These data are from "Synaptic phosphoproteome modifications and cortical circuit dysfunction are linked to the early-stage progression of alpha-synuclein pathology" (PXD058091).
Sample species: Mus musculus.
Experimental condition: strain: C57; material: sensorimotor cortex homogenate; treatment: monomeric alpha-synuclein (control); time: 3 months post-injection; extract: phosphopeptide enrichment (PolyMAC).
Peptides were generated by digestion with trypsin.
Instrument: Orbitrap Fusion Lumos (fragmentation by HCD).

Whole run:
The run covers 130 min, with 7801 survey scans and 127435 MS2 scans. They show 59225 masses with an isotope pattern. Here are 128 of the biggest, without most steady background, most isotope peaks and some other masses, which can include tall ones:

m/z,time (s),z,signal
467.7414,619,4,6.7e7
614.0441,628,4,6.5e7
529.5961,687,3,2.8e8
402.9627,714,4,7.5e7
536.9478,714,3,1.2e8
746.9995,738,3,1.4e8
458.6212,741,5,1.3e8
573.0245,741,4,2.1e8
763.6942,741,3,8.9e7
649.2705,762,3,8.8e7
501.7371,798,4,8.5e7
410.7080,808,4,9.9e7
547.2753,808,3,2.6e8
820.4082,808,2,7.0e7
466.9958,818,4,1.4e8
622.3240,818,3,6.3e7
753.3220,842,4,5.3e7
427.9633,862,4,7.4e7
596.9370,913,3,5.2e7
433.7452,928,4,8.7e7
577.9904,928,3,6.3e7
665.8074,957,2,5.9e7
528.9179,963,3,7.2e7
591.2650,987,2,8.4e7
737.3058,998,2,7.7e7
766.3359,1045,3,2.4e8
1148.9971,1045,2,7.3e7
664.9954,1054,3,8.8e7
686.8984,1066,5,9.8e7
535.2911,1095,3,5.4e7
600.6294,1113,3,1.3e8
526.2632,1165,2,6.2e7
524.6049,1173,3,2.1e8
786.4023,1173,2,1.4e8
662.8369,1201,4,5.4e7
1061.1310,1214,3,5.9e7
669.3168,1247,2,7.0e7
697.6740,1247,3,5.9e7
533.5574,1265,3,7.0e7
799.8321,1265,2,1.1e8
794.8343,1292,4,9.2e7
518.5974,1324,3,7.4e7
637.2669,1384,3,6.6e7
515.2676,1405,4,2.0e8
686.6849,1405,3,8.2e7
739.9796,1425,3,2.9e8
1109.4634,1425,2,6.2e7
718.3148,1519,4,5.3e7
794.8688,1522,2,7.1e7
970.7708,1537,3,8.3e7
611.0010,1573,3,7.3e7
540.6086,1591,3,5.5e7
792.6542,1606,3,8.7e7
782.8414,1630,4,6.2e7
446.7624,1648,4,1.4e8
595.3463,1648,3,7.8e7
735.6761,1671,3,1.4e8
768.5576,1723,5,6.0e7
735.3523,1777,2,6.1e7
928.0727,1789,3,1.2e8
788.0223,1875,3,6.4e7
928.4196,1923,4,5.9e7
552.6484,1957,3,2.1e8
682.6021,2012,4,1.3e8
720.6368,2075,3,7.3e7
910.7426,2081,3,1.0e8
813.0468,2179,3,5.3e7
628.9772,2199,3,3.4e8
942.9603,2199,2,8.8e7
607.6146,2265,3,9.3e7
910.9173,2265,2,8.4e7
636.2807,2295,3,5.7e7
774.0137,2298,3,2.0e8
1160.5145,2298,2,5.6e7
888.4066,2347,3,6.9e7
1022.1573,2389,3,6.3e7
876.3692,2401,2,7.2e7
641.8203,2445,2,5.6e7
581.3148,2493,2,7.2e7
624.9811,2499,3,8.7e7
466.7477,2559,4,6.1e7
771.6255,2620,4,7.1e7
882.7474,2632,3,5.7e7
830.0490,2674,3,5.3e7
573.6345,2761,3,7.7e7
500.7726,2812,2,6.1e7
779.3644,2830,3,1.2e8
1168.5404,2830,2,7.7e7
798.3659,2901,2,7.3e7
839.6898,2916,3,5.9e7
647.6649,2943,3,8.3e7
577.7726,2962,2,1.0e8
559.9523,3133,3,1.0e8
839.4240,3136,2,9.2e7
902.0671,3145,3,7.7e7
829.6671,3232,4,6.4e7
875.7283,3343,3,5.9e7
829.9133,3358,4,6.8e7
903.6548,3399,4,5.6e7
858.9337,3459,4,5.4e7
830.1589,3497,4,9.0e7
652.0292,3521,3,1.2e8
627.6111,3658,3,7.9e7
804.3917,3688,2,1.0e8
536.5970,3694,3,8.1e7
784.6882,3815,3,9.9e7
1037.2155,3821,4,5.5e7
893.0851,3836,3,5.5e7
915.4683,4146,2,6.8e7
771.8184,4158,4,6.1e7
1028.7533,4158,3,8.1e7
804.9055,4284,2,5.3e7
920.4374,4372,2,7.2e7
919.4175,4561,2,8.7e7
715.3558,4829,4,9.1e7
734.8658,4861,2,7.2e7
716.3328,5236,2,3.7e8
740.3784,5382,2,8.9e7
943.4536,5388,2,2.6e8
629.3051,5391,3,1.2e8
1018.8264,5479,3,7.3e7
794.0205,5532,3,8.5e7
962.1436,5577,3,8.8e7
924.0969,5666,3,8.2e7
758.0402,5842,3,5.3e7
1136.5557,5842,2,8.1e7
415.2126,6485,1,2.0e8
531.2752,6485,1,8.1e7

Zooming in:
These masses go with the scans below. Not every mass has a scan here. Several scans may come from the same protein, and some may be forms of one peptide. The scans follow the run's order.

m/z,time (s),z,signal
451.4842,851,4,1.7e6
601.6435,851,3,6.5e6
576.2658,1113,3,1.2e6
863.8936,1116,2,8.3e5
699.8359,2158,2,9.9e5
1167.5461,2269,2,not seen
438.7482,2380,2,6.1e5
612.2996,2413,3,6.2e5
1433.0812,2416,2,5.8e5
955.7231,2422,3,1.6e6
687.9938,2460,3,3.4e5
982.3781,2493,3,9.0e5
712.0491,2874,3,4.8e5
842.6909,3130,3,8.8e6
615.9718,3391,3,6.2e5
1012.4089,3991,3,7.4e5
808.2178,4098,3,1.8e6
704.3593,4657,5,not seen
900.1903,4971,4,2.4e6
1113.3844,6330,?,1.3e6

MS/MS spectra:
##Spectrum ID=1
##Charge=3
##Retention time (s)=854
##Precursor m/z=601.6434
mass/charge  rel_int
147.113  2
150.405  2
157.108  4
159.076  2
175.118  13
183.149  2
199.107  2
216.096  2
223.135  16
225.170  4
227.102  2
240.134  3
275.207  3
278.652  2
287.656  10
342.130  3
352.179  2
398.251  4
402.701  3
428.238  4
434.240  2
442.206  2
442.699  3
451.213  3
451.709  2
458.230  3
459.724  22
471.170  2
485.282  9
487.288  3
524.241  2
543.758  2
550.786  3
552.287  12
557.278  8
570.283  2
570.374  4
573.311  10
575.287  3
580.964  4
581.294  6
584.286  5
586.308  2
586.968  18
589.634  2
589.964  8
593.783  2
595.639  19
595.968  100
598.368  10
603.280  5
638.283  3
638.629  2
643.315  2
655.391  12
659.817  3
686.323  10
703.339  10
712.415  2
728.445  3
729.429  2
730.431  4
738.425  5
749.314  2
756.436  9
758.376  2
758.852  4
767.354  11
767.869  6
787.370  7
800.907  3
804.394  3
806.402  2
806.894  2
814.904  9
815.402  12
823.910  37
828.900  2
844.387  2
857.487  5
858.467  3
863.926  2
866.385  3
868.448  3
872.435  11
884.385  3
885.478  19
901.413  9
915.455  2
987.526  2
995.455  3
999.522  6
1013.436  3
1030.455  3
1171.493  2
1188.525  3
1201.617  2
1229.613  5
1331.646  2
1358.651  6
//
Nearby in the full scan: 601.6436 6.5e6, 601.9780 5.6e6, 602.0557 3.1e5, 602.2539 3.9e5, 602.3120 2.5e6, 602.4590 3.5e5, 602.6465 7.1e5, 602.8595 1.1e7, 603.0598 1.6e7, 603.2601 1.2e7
Identified fragments: 175.118 y1; 223.135 y3²⁺; 287.656 y4²⁺; 703.339 y5; 352.179 y5²⁺; 804.394 y6; 402.701 y6²⁺; 459.724 y7²⁺; 524.241 y8²⁺; 603.280 y10²⁺; 659.817 y11²⁺; 823.910 y14²⁺; 398.251 b3; 485.282 b4; 598.368 b5; 655.391 b6; 756.436 b7; 885.478 b8; 999.522 b9; 550.786 b10²⁺; 1229.613 b11; 1358.651 b12; 814.904 b14²⁺; 157.108 y1-H2O; 428.238 y3-NH3; 557.278 y4-NH3; 278.652 y4-H2O²⁺; 686.323 y5-NH3; 787.370 y6-NH3; 901.413 y7-NH3; 451.213 y7-NH3²⁺; 1030.455 y8-NH3; 1188.525 y10-NH3; 758.852 y13-NH3²⁺; 815.402 y14-NH3²⁺; 738.425 b7-H2O; 868.448 b8-NH3; 434.240 b8-H2O²⁺; 570.374 a5; 728.445 a7; 857.487 a8; 1201.617 a11; 595.639 prec-H2O³⁺; 595.968 prec-NH3³⁺; 159.076 internal GT; 216.096 internal QS
Suggested sequence: RLQSIGTENTEENRR
Probability correct: 99%

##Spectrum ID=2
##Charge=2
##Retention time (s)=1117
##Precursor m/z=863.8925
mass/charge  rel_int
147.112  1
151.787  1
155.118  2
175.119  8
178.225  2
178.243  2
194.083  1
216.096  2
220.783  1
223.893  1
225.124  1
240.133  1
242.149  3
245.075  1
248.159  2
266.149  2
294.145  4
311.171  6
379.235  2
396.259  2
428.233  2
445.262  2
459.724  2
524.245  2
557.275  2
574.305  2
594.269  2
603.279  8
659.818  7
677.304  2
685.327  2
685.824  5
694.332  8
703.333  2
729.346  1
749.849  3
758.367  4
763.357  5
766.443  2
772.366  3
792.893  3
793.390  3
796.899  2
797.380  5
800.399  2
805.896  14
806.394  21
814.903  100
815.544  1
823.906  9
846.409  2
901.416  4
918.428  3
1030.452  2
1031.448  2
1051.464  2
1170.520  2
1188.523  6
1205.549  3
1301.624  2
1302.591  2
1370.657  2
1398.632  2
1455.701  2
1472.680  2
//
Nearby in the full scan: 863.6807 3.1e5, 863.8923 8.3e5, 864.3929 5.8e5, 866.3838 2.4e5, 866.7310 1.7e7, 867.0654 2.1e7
Relative to scan 1, the neutral mass is about 76.14 Da lighter. Shared peaks include that scan's y1, y7²⁺, y8²⁺, y10²⁺ and y11²⁺.
Identified fragments: 175.119 y1; 445.262 y3; 574.305 y4; 918.428 y7; 459.724 y7²⁺; 524.245 y8²⁺; 1205.549 y10; 603.279 y10²⁺; 659.818 y11²⁺; 242.149 b2; 428.233 y3-NH3; 557.275 y4-NH3; 685.327 y5-H2O; 901.416 y7-NH3; 1030.452 y8-NH3; 1188.523 y10-NH3; 594.269 y10-H2O²⁺; 1301.624 y11-NH3; 694.332 y12-H3PO4²⁺; 758.367 y13-H3PO4²⁺; 225.124 b2-NH3; 311.171 b3-H3PO4; 814.903 prec-H3PO4²⁺; 216.096 internal NT
Suggested sequence: LQS(+79.97)IGTENTEENRR
Probability correct: 99%

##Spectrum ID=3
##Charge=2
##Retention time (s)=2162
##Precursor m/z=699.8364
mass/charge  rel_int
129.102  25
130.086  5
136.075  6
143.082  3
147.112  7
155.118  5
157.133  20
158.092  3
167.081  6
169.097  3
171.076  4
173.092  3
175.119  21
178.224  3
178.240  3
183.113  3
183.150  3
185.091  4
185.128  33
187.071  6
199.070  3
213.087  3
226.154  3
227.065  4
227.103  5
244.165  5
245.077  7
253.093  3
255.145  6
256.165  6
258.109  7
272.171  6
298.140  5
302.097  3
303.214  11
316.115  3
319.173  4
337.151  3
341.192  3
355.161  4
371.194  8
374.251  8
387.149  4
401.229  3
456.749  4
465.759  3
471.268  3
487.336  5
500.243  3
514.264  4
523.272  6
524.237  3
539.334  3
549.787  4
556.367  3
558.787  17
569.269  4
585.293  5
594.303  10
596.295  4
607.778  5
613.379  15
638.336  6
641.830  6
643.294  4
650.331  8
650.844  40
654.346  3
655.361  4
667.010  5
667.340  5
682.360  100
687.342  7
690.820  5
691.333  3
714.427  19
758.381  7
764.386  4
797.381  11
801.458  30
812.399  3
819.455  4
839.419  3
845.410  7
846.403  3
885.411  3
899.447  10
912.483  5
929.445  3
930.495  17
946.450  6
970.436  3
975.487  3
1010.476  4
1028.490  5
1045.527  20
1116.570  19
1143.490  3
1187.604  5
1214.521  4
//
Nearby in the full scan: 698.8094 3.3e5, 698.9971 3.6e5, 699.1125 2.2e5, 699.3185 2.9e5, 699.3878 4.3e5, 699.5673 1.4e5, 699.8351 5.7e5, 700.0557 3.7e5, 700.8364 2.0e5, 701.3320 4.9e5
Identified fragments: 175.119 y1; 303.214 y2; 374.251 y3; 487.336 y4; 654.346 y5; 812.399 y7; 899.447 y8; 1028.490 y9; 1143.490 y10; 1214.521 y11; 607.778 y11²⁺; 643.294 y12²⁺; 185.128 b2; 256.165 b3; 371.194 b4; 500.243 b5; 158.092 y1-NH3; 556.367 y5-H3PO4; 613.379 y6-H3PO4; 714.427 y7-H3PO4; 801.458 y8-H3PO4; 401.229 y8-H3PO4²⁺; 930.495 y9-H3PO4; 1010.476 y9-H2O; 465.759 y9-H3PO4²⁺; 1045.527 y10-H3PO4; 523.272 y10-H3PO4²⁺; 1116.570 y11-H3PO4; 558.787 y11-H3PO4²⁺; 1187.604 y12-H3PO4; 594.303 y12-H3PO4²⁺; 157.133 a2; 650.844 prec-H3PO4²⁺; 690.820 prec-H2O²⁺; 691.333 prec-NH3²⁺; 143.082 internal AA; 187.071 internal AD; 227.065 internal DE-H2O; 245.077 internal DE; 258.109 internal AAD; 316.115 internal ADE; 387.149 internal AADE
Suggested sequence: LAADESTGS(+79.97)IAKR
Probability correct: 98%

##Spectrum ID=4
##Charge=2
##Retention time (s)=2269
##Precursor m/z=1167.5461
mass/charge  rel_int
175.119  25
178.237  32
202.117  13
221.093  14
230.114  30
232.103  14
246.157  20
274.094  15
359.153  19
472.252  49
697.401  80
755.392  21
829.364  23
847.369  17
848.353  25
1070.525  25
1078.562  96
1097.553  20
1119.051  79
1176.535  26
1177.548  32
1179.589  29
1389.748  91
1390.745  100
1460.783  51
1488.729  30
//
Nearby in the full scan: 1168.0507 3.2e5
Identified fragments: 175.119 y1; 246.157 y2; 472.252 y4; 697.401 y6; 1176.535 y10; 230.114 b2; 359.153 b3; 847.369 b8; 1078.562 y10-H3PO4; 1389.748 y13-H3PO4; 1460.783 y14-H3PO4; 829.364 b8-H2O; 202.117 a2; 1177.548 y10 isotope; 1390.745 y13-H3PO4 isotope
Suggested sequence: TQESC(+57.02)GIAPLTPSQS(+79.97)PKPEAR
Probability correct: 85%
Close rivals: TQESC(+57.02)GIAPLTPS(+79.97)QSPKPEAR (10%)

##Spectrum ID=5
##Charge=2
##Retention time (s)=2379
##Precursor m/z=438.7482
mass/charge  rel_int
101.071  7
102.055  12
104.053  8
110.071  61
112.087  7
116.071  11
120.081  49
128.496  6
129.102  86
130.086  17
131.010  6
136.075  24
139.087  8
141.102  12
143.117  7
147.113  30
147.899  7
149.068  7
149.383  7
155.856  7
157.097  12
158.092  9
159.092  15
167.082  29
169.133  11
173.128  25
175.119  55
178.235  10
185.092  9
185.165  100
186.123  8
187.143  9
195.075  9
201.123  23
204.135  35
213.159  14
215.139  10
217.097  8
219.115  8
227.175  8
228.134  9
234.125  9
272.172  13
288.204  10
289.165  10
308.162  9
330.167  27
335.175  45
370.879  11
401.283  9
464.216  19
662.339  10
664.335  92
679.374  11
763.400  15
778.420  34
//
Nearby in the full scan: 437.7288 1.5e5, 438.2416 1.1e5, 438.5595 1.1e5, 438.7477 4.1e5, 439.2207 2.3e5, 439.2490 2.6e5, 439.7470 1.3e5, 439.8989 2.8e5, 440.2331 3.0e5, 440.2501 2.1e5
Identified fragments: 147.113 y1; 204.135 y2; 335.175 y3; 464.216 y4; 664.335 y6; 763.400 y7; 213.159 b2; 129.102 y1-H2O; 130.086 y1-NH3; 186.123 y2-H2O; 185.165 a2; 330.167 internal SLE; 102.055 immonium E; 104.053 immonium M
Suggested sequence: LVSLEMGK
Probability correct: 99%

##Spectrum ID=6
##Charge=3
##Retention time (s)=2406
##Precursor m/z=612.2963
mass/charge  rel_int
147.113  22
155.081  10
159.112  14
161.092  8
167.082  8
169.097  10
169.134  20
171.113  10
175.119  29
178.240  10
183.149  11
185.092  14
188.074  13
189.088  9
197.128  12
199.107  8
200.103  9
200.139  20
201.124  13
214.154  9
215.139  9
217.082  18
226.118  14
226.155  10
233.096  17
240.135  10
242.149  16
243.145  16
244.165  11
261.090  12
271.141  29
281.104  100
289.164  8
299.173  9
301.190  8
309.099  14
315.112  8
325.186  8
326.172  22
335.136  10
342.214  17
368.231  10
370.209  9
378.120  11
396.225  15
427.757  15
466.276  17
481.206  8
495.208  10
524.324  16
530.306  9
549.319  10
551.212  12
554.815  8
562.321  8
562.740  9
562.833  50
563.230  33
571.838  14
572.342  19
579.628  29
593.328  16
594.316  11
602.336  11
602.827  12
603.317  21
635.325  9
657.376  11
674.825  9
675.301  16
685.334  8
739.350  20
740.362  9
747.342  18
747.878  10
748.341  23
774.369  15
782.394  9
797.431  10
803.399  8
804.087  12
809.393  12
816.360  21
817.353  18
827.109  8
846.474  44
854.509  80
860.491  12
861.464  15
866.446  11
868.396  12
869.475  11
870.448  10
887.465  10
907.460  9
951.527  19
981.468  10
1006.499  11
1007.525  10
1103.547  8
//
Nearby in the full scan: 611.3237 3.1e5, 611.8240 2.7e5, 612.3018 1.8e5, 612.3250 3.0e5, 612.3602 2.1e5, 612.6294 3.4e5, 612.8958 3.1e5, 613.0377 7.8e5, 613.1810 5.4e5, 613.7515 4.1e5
Identified fragments: 147.113 y1; 244.165 y2; 301.190 y3; 846.474 y8; 1006.499 y9; 1103.547 y10; 675.301 b5; 495.208 b8²⁺; 226.155 y2-H2O; 740.362 y14-H2O²⁺; 289.164 b5-H3PO4²⁺; 579.628 prec-H3PO4³⁺
Suggested sequence: T(+79.97)RSLHGPC(+57.02)PVTTFGPK
Probability correct: 65%
Close rivals: TRS(+79.97)LHGPC(+57.02)PVTTFGPK (25%)

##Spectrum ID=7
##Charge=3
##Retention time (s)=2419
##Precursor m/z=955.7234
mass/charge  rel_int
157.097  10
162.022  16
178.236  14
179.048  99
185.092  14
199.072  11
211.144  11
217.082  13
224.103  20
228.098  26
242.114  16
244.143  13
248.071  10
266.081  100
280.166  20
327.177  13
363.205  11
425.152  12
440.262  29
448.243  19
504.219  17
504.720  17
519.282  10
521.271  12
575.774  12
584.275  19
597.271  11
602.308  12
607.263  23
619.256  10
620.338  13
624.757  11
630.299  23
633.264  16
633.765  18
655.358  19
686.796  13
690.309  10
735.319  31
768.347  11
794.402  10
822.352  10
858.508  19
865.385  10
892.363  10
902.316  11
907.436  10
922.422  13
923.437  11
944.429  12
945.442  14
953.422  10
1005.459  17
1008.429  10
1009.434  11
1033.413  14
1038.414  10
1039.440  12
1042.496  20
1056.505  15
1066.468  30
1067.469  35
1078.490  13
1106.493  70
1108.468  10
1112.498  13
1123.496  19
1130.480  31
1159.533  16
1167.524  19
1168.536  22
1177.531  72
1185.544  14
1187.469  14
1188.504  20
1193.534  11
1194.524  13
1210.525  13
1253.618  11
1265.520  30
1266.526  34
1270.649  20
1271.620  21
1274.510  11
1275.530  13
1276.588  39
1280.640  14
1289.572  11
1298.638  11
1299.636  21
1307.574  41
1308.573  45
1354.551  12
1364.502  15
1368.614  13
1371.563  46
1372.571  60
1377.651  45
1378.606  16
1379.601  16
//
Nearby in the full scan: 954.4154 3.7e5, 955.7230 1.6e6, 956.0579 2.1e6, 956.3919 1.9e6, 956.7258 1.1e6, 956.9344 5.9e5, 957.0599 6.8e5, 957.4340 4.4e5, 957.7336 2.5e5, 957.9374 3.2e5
Identified fragments: 179.048 y1; 266.081 y2; 1033.413 y9; 1130.480 y10; 1187.469 y11; 1274.510 y12; 1371.563 y13; 865.385 y17²⁺; 425.152 b3; 248.071 y2-H2O; 1066.468 y10-CH4SO; 1307.574 y13-CH4SO; 327.177 b3-H3PO4; 440.262 b4-H3PO4; 607.263 b5-H3PO4; 735.319 b6-H3PO4; 822.352 b7-H3PO4; 902.316 b7-H2O; 1038.414 b9-H3PO4; 1364.502 b12-NH3; 224.103 internal PSG-H2O; 242.114 internal PSG; 1067.469 y10-CH4SO isotope; 1308.573 y13-CH4SO isotope; 1372.571 y13 isotope
Suggested sequence: S(+79.97)RTLS(+79.97)QSSESGTLPSGPPGHTM(+15.99)EVSC(+57.02)
Probability correct: 60%
Close rivals: SRT(+79.97)LS(+79.97)QSSESGTLPSGPPGHTM(+15.99)EVSC(+57.02) (30%)

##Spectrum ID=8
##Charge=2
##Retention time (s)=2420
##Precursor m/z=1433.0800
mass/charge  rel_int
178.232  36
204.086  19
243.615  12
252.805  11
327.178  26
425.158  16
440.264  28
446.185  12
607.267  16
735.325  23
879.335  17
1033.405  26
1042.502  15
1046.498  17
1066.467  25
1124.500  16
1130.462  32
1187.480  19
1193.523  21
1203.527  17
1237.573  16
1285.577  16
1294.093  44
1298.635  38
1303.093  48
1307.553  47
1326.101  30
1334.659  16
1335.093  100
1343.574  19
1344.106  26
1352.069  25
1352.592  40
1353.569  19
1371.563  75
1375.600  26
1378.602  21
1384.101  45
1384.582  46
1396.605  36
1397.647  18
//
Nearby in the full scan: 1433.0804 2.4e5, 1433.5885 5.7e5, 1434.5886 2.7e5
Identified fragments: 879.335 y7; 1033.405 y9; 1130.462 y10; 1187.480 y11; 1371.563 y13; 425.158 b3; 1066.467 y10-CH4SO; 1353.569 y13-H2O; 327.178 b3-H3PO4; 440.264 b4-H3PO4; 607.267 b5-H3PO4; 735.325 b6-H3PO4; 1396.605 b13-H3PO4; 1384.101 prec-H3PO4²⁺
Suggested sequence: S(+79.97)RTLS(+79.97)QSSESGTLPSGPPGHTM(+15.99)EVSC(+57.02)
Probability correct: 50%
Close rivals: S(+79.97)RTLSQSSESGT(+79.97)LPSGPPGHTM(+15.99)EVSC(+57.02) (15%); S(+79.97)RTLSQSS(+79.97)ESGTLPSGPPGHTM(+15.99)EVSC(+57.02) (5%); S(+79.97)RTLSQSSES(+79.97)GTLPSGPPGHTM(+15.99)EVSC(+57.02) (5%)

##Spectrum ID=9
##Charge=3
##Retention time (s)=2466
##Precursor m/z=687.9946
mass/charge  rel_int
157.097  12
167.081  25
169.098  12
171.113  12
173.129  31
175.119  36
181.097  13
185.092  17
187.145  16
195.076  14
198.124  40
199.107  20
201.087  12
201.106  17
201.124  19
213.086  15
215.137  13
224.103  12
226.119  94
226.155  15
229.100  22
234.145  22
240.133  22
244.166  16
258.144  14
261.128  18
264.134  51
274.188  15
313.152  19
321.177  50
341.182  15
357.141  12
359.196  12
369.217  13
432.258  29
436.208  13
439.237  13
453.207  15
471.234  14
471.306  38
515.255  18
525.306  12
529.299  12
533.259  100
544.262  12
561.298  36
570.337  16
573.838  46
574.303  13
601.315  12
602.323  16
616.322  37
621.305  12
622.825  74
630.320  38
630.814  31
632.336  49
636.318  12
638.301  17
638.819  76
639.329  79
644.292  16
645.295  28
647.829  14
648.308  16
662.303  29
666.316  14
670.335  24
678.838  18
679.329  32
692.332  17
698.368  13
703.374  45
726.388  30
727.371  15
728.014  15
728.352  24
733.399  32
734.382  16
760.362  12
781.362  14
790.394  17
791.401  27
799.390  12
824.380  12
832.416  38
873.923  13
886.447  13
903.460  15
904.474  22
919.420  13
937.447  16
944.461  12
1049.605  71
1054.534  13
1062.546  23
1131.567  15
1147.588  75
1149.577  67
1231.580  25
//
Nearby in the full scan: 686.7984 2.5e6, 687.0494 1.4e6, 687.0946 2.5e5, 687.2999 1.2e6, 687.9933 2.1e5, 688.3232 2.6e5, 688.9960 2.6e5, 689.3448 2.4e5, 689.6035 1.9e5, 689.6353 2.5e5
Identified fragments: 175.119 y1; 432.258 y4; 561.298 y5; 632.336 y6; 703.374 y7; 832.416 y8; 1231.580 y12; 201.124 b2; 515.255 y10-H2O²⁺; 369.217 b4-H3PO4; 733.399 b7-H3PO4; 173.129 a2
Suggested sequence: SLS(+79.97)VQHVPSSQEAAEGSIR
Probability correct: 70%
Close rivals: SLSVQHVPSS(+79.97)QEAAEGSIR (10%); SLSVQHVPS(+79.97)SQEAAEGSIR (5%); S(+79.97)LSVQHVPSSQEAAEGSIR (5%)

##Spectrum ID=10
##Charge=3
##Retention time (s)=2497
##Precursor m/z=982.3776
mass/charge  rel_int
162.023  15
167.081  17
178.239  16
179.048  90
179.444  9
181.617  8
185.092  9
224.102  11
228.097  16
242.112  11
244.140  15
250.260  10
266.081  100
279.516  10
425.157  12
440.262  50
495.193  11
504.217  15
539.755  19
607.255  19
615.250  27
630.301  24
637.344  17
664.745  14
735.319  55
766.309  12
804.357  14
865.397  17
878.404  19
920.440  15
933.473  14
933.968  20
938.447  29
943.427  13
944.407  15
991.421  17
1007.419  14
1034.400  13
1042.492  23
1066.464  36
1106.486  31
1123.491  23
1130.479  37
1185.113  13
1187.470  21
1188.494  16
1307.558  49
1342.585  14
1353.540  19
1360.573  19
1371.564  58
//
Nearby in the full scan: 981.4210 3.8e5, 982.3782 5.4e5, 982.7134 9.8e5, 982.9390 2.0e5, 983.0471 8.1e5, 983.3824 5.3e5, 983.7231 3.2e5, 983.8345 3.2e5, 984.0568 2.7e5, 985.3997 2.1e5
Identified fragments: 179.048 y1; 266.081 y2; 1187.470 y11; 1371.564 y13; 244.140 b2; 425.157 b3; 1066.464 y10-CH4SO; 440.262 b4-H3PO4; 607.255 b5-H3PO4; 735.319 b6-H3PO4; 167.081 internal PS-H2O; 185.092 internal PS; 224.102 internal PSG-H2O; 242.112 internal PSG
Suggested sequence: SRT(+79.97)LS(+79.97)QSSESGT(+79.97)LPSGPPGHTM(+15.99)EVSC(+57.02)
Probability correct: 15%
Close rivals: SRT(+79.97)LS(+79.97)QSSES(+79.97)GTLPSGPPGHTM(+15.99)EVSC(+57.02) (15%); SRT(+79.97)LS(+79.97)QS(+79.97)SESGTLPSGPPGHTM(+15.99)EVSC(+57.02) (10%); SRT(+79.97)LS(+79.97)QSS(+79.97)ESGTLPSGPPGHTM(+15.99)EVSC(+57.02) (10%)

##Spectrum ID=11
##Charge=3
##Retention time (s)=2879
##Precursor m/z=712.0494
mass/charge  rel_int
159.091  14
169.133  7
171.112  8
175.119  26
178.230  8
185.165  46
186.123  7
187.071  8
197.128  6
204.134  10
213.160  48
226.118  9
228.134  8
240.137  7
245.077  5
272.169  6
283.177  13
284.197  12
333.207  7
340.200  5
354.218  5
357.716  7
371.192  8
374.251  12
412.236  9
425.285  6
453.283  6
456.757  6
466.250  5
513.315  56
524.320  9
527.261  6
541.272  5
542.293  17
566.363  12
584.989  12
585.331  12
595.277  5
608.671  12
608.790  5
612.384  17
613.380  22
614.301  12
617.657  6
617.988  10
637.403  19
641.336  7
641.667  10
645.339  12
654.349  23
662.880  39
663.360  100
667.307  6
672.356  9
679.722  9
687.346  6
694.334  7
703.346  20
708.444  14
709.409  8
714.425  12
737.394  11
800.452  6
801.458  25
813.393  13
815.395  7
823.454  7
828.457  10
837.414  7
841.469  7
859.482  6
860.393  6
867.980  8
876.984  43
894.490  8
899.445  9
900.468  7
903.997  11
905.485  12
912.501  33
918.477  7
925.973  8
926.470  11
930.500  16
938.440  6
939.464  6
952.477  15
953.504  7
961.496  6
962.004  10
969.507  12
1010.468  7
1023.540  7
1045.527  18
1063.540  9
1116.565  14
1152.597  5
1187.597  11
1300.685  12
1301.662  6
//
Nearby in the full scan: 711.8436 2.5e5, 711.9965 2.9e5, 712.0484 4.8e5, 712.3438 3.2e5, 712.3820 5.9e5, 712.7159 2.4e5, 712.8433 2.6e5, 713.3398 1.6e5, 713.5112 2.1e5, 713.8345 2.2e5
Identified fragments: 175.119 y1; 374.251 y3; 925.973 y18²⁺; 961.496 y19²⁺; 213.160 b2; 284.197 b3; 566.363 b6; 425.285 b9²⁺; 613.380 y6-H3PO4; 694.334 y6-NH3; 714.425 y7-H3PO4; 357.716 y7-H3PO4²⁺; 801.458 y8-H3PO4; 930.500 y9-H3PO4; 1010.468 y9-H2O; 1045.527 y10-H3PO4; 1116.565 y11-H3PO4; 1187.597 y12-H3PO4; 1300.685 y13-H3PO4; 828.457 y17-H3PO4²⁺; 876.984 y18-H3PO4²⁺; 912.501 y19-H3PO4²⁺; 952.477 y19-H2O²⁺; 815.395 b17-H2O²⁺; 185.165 a2; 226.118 internal APG; 283.177 internal PGK; 340.200 internal PGKG; 371.192 internal LAAD; 453.283 internal PGKGI; 926.470 y18²⁺ isotope; 962.004 y19²⁺ isotope
Suggested sequence: IVAPGKGILAADESTGS(+79.97)IAKR
Probability correct: 95%

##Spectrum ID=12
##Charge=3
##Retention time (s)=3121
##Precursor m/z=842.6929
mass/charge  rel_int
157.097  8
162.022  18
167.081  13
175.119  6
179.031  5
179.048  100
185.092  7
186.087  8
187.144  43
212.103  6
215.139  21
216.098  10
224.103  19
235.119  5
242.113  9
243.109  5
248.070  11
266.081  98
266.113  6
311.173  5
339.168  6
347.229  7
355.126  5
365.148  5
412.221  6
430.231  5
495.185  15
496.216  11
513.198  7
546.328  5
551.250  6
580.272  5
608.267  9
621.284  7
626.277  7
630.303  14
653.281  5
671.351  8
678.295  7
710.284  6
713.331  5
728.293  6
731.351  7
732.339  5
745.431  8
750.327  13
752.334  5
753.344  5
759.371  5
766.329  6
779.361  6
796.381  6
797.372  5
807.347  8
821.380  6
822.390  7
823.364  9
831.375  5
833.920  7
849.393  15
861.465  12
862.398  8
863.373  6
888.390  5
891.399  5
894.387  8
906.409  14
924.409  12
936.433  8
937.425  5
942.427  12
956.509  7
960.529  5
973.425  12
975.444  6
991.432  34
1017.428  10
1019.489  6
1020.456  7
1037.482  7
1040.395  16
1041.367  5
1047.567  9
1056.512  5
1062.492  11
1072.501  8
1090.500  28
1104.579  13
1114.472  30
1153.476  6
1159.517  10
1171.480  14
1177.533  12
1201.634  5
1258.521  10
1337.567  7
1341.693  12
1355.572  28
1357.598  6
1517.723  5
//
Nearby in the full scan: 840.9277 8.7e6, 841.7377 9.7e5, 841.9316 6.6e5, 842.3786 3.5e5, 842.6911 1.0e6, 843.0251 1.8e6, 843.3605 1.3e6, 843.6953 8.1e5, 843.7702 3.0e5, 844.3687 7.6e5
Identified fragments: 179.048 y1; 266.081 y2; 365.148 y3; 1114.472 y10; 1258.521 y12; 678.295 y13²⁺; 215.139 b2; 430.231 b4; 1171.480 b11; 1355.572 b13; 248.070 y2-H2O; 412.221 b4-H2O; 1040.395 b10-H2O; 1041.367 b10-NH3; 1153.476 b11-H2O; 1337.567 b13-H2O; 187.144 a2; 224.103 internal PSG-H2O; 242.113 internal PSG; 339.168 internal PSGP; 621.284 internal PPGHTM
Suggested sequence: TLSQSS(+79.97)ESGTLPSGPPGHTMEVSC(+57.02)
Probability correct: 25%
Close rivals: TLSQSSES(+79.97)GTLPSGPPGHTMEVSC(+57.02) (25%); TLSQS(+79.97)SESGTLPSGPPGHTMEVSC(+57.02) (25%); TLSQSSESGT(+79.97)LPSGPPGHTMEVSC(+57.02) (10%)

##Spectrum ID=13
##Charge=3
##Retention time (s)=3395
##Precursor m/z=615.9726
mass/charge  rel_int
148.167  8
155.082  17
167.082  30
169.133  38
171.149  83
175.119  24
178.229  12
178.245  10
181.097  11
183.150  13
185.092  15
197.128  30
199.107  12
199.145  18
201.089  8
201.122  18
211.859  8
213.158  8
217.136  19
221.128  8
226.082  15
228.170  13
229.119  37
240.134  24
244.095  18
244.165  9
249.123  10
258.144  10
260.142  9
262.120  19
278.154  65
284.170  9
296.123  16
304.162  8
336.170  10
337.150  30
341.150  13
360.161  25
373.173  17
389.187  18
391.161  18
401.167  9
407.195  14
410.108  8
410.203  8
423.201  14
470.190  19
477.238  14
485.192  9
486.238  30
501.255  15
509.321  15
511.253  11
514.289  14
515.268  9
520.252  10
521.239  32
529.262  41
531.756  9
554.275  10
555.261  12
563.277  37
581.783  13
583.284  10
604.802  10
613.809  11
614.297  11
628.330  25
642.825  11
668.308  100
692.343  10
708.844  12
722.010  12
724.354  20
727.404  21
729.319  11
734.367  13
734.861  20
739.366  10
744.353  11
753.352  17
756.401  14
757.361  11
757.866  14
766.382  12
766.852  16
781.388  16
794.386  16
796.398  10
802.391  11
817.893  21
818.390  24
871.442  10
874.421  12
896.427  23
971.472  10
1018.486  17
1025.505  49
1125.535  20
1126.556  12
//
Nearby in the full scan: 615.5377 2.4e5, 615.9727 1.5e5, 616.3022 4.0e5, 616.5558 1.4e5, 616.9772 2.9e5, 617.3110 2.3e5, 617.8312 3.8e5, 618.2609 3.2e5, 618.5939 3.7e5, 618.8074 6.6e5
Identified fragments: 284.170 y2; 509.321 y4; 389.187 y6²⁺; 874.421 y7; 971.472 y8; 486.238 y8²⁺; 1125.535 y10; 563.277 y10²⁺; 613.809 y11²⁺; 229.119 b2; 360.161 b3; 477.238 y8-H2O²⁺; 514.289 y10-H3PO4²⁺; 554.275 y10-H2O²⁺; 604.802 y11-H2O²⁺; 201.122 a2
Suggested sequence: IDMIFTPGPPST(+79.97)PKHK
Probability correct: 85%
Close rivals: IDMIFTPGPPS(+79.97)TPKHK (15%)

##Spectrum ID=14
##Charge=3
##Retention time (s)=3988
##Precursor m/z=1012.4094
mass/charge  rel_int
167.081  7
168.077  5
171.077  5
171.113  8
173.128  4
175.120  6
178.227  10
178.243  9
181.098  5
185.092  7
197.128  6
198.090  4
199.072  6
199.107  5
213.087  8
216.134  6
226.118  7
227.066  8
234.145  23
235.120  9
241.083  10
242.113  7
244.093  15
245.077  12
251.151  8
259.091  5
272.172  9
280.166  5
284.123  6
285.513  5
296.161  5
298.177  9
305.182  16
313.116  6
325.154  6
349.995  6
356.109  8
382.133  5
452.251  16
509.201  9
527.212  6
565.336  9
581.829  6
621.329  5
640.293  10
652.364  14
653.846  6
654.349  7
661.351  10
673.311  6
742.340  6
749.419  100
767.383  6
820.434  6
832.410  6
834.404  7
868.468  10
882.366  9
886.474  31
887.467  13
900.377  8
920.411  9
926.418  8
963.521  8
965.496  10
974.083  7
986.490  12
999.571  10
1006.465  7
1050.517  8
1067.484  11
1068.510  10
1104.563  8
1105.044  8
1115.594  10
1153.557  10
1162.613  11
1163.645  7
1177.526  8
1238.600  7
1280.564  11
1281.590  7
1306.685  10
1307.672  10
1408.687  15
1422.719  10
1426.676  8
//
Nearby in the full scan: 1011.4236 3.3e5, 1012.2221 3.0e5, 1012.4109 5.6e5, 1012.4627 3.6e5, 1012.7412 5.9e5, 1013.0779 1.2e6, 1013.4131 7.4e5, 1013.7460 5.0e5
Identified fragments: 234.145 y2; 305.182 y3; 452.251 y4; 565.336 y5; 652.364 y6; 749.419 y7; 886.474 y8; 999.571 y9; 1162.613 y10; 1306.685 y12; 653.846 y12²⁺; 242.113 b3; 216.134 y2-H2O; 868.468 y8-H2O; 325.154 b4-H2O; 527.212 b6-H3PO4; 280.166 internal PSL-H2O; 298.177 internal PSL; 654.349 y12²⁺ isotope
Suggested sequence: SGPTS(+79.97)DNEEEDDEEDGSYLHPSLFASK
Probability correct: 50%
Close rivals: SGPT(+79.97)SDNEEEDDEEDGSYLHPSLFASK (30%); S(+79.97)GPTSDNEEEDDEEDGSYLHPSLFASK (10%)

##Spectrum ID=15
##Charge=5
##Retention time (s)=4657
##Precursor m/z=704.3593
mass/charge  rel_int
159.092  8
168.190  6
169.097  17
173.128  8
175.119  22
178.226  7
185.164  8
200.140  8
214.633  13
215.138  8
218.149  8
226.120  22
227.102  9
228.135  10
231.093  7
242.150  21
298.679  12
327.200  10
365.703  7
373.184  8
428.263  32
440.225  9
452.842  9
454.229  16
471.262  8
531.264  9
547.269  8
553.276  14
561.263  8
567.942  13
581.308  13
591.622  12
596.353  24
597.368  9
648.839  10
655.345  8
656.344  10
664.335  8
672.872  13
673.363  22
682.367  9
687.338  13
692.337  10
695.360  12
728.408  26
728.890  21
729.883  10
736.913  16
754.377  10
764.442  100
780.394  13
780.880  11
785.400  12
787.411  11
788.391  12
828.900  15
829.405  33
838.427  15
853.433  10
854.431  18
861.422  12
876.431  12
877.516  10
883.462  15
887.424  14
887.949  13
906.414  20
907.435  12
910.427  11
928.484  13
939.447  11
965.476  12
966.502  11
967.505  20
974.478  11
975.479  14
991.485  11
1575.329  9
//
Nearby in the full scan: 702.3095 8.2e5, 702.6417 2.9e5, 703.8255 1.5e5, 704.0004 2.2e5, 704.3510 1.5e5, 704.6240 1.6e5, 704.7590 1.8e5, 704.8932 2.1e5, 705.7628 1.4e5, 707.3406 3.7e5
Identified fragments: 175.119 y1; 428.263 y4; 214.633 y4²⁺; 596.353 y6; 298.679 y6²⁺; 764.442 y8; 877.516 y9; 672.872 y14²⁺; 736.913 y15²⁺; 838.427 b8; 454.229 internal PQLD
Suggested sequence: SSPQLDPLRKS(+79.97)PTMEQAVQTASAHLPAPAPVGR
Probability correct: 40%
Close rivals: SS(+79.97)PQLDPLRKSPTMEQAVQTASAHLPAPAPVGR (30%); S(+79.97)SPQLDPLRKSPTMEQAVQTASAHLPAPAPVGR (10%)

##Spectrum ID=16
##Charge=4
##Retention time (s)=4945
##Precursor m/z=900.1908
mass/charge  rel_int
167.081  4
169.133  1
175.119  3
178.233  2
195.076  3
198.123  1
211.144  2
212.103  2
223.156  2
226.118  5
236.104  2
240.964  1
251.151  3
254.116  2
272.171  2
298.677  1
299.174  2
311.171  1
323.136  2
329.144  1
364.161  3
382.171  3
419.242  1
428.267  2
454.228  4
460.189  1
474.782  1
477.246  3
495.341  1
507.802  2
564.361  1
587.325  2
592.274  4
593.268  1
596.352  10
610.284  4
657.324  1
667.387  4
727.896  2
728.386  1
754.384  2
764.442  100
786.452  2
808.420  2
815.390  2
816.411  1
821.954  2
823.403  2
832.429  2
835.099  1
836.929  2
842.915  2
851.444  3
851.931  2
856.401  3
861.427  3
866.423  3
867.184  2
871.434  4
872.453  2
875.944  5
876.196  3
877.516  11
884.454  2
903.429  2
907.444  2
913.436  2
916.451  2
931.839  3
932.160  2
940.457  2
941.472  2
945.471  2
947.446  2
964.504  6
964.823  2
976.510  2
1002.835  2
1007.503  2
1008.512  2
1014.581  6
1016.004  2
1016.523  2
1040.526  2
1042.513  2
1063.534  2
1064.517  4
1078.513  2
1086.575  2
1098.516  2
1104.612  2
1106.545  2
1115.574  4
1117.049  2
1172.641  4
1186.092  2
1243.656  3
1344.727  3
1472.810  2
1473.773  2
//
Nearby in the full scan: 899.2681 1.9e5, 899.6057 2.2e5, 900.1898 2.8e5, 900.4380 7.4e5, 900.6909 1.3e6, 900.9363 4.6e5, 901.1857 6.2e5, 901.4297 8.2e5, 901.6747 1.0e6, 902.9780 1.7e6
Identified fragments: 175.119 y1; 428.267 y4; 596.352 y6; 298.677 y6²⁺; 667.387 y7; 764.442 y8; 877.516 y9; 1014.581 y10; 507.802 y10²⁺; 1172.641 y12; 1344.727 y14; 1472.810 y15; 786.452 y16²⁺; 821.954 y17²⁺; 727.896 y15-H2O²⁺; 728.386 y15-NH3²⁺; 1007.503 y20-NH3²⁺; 1106.545 y22-NH3²⁺; 254.116 b3-H3PO4; 382.171 b4-H3PO4; 610.284 b6-H3PO4; 976.510 b9-H3PO4; 1104.612 b10-H3PO4; 1078.513 b19-H3PO4²⁺; 198.123 internal PQ-CO; 211.144 internal PL; 223.156 internal HL-CO; 226.118 internal PQ; 251.151 internal HL; 329.144 internal EQA; 419.242 internal AHLP; 454.228 internal PQLD; 495.341 internal PLRK
Suggested sequence: S(+79.97)SPQLDPLRKS(+79.97)PTMEQAVQTASAHLPAPAPVGR
Probability correct: 40%
Close rivals: SS(+79.97)PQLDPLRKS(+79.97)PTMEQAVQTASAHLPAPAPVGR (40%); SS(+79.97)PQLDPLRKSPT(+79.97)MEQAVQTASAHLPAPAPVGR (5%); S(+79.97)SPQLDPLRKSPT(+79.97)MEQAVQTASAHLPAPAPVGR (5%)

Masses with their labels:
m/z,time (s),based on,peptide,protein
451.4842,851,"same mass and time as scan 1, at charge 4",RLQSIGTENTEENRR,Aldoa
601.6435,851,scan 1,RLQSIGTENTEENRR,Aldoa
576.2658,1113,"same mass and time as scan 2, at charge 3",LQS(+79.97)IGTENTEENRR,Aldoa
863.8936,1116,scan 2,LQS(+79.97)IGTENTEENRR,Aldoa
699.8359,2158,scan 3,LAADESTGS(+79.97)IAKR,Aldoa
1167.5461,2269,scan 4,TQESC(+57.02)GIAPLTPSQS(+79.97)PKPEAR (site uncertain),Hspa12b
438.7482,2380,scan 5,LVSLEMGK,Aldh7a1
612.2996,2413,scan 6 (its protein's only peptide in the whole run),T(+79.97)RSLHGPC(+57.02)PVTTFGPK (site uncertain),Nadk (rests on one peptide)
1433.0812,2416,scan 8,S(+79.97)RTLS(+79.97)QSSESGTLPSGPPGHTM(+15.99)EVSC(+57.02) (uncertain),"Ndrg2, if the peptide is right"
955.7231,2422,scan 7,S(+79.97)RTLS(+79.97)QSSESGTLPSGPPGHTM(+15.99)EVSC(+57.02) (site uncertain),Ndrg2
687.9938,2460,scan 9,SLS(+79.97)VQHVPSSQEAAEGSIR (site uncertain),Chrna4
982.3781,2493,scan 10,SRT(+79.97)LS(+79.97)QSSESGT(+79.97)LPSGPPGHTM(+15.99)EVSC(+57.02) (only a guess),"Ndrg2, if the peptide is right"
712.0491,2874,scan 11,IVAPGKGILAADESTGS(+79.97)IAKR,Aldoa
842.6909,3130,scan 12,TLSQSS(+79.97)ESGTLPSGPPGHTMEVSC(+57.02) (site uncertain),Ndrg2
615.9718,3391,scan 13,IDMIFTPGPPST(+79.97)PKHK (site uncertain),Kcnq3
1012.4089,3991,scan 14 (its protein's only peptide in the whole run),SGPTS(+79.97)DNEEEDDEEDGSYLHPSLFASK (site uncertain),Sfswap (rests on one peptide)
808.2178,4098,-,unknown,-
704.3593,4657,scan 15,SSPQLDPLRKS(+79.97)PTMEQAVQTASAHLPAPAPVGR (only a guess),"Lsm14a, if the peptide is right"
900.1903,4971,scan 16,S(+79.97)SPQLDPLRKS(+79.97)PTMEQAVQTASAHLPAPAPVGR (site uncertain),Lsm14a
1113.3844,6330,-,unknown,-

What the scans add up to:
- Scans 1, 2, 3 and 11: 4 peptides of Fructose-bisphosphate aldolase A (Aldoa, P05064). These scans cover residues 23-57 of its 364 residues.
- Scans 7 and 12: 2 peptides of Protein NDRG2 (Ndrg2, Q9QYG0). These scans cover residues 346-371 of its 371 residues. Scans 8 and 10 may belong here too.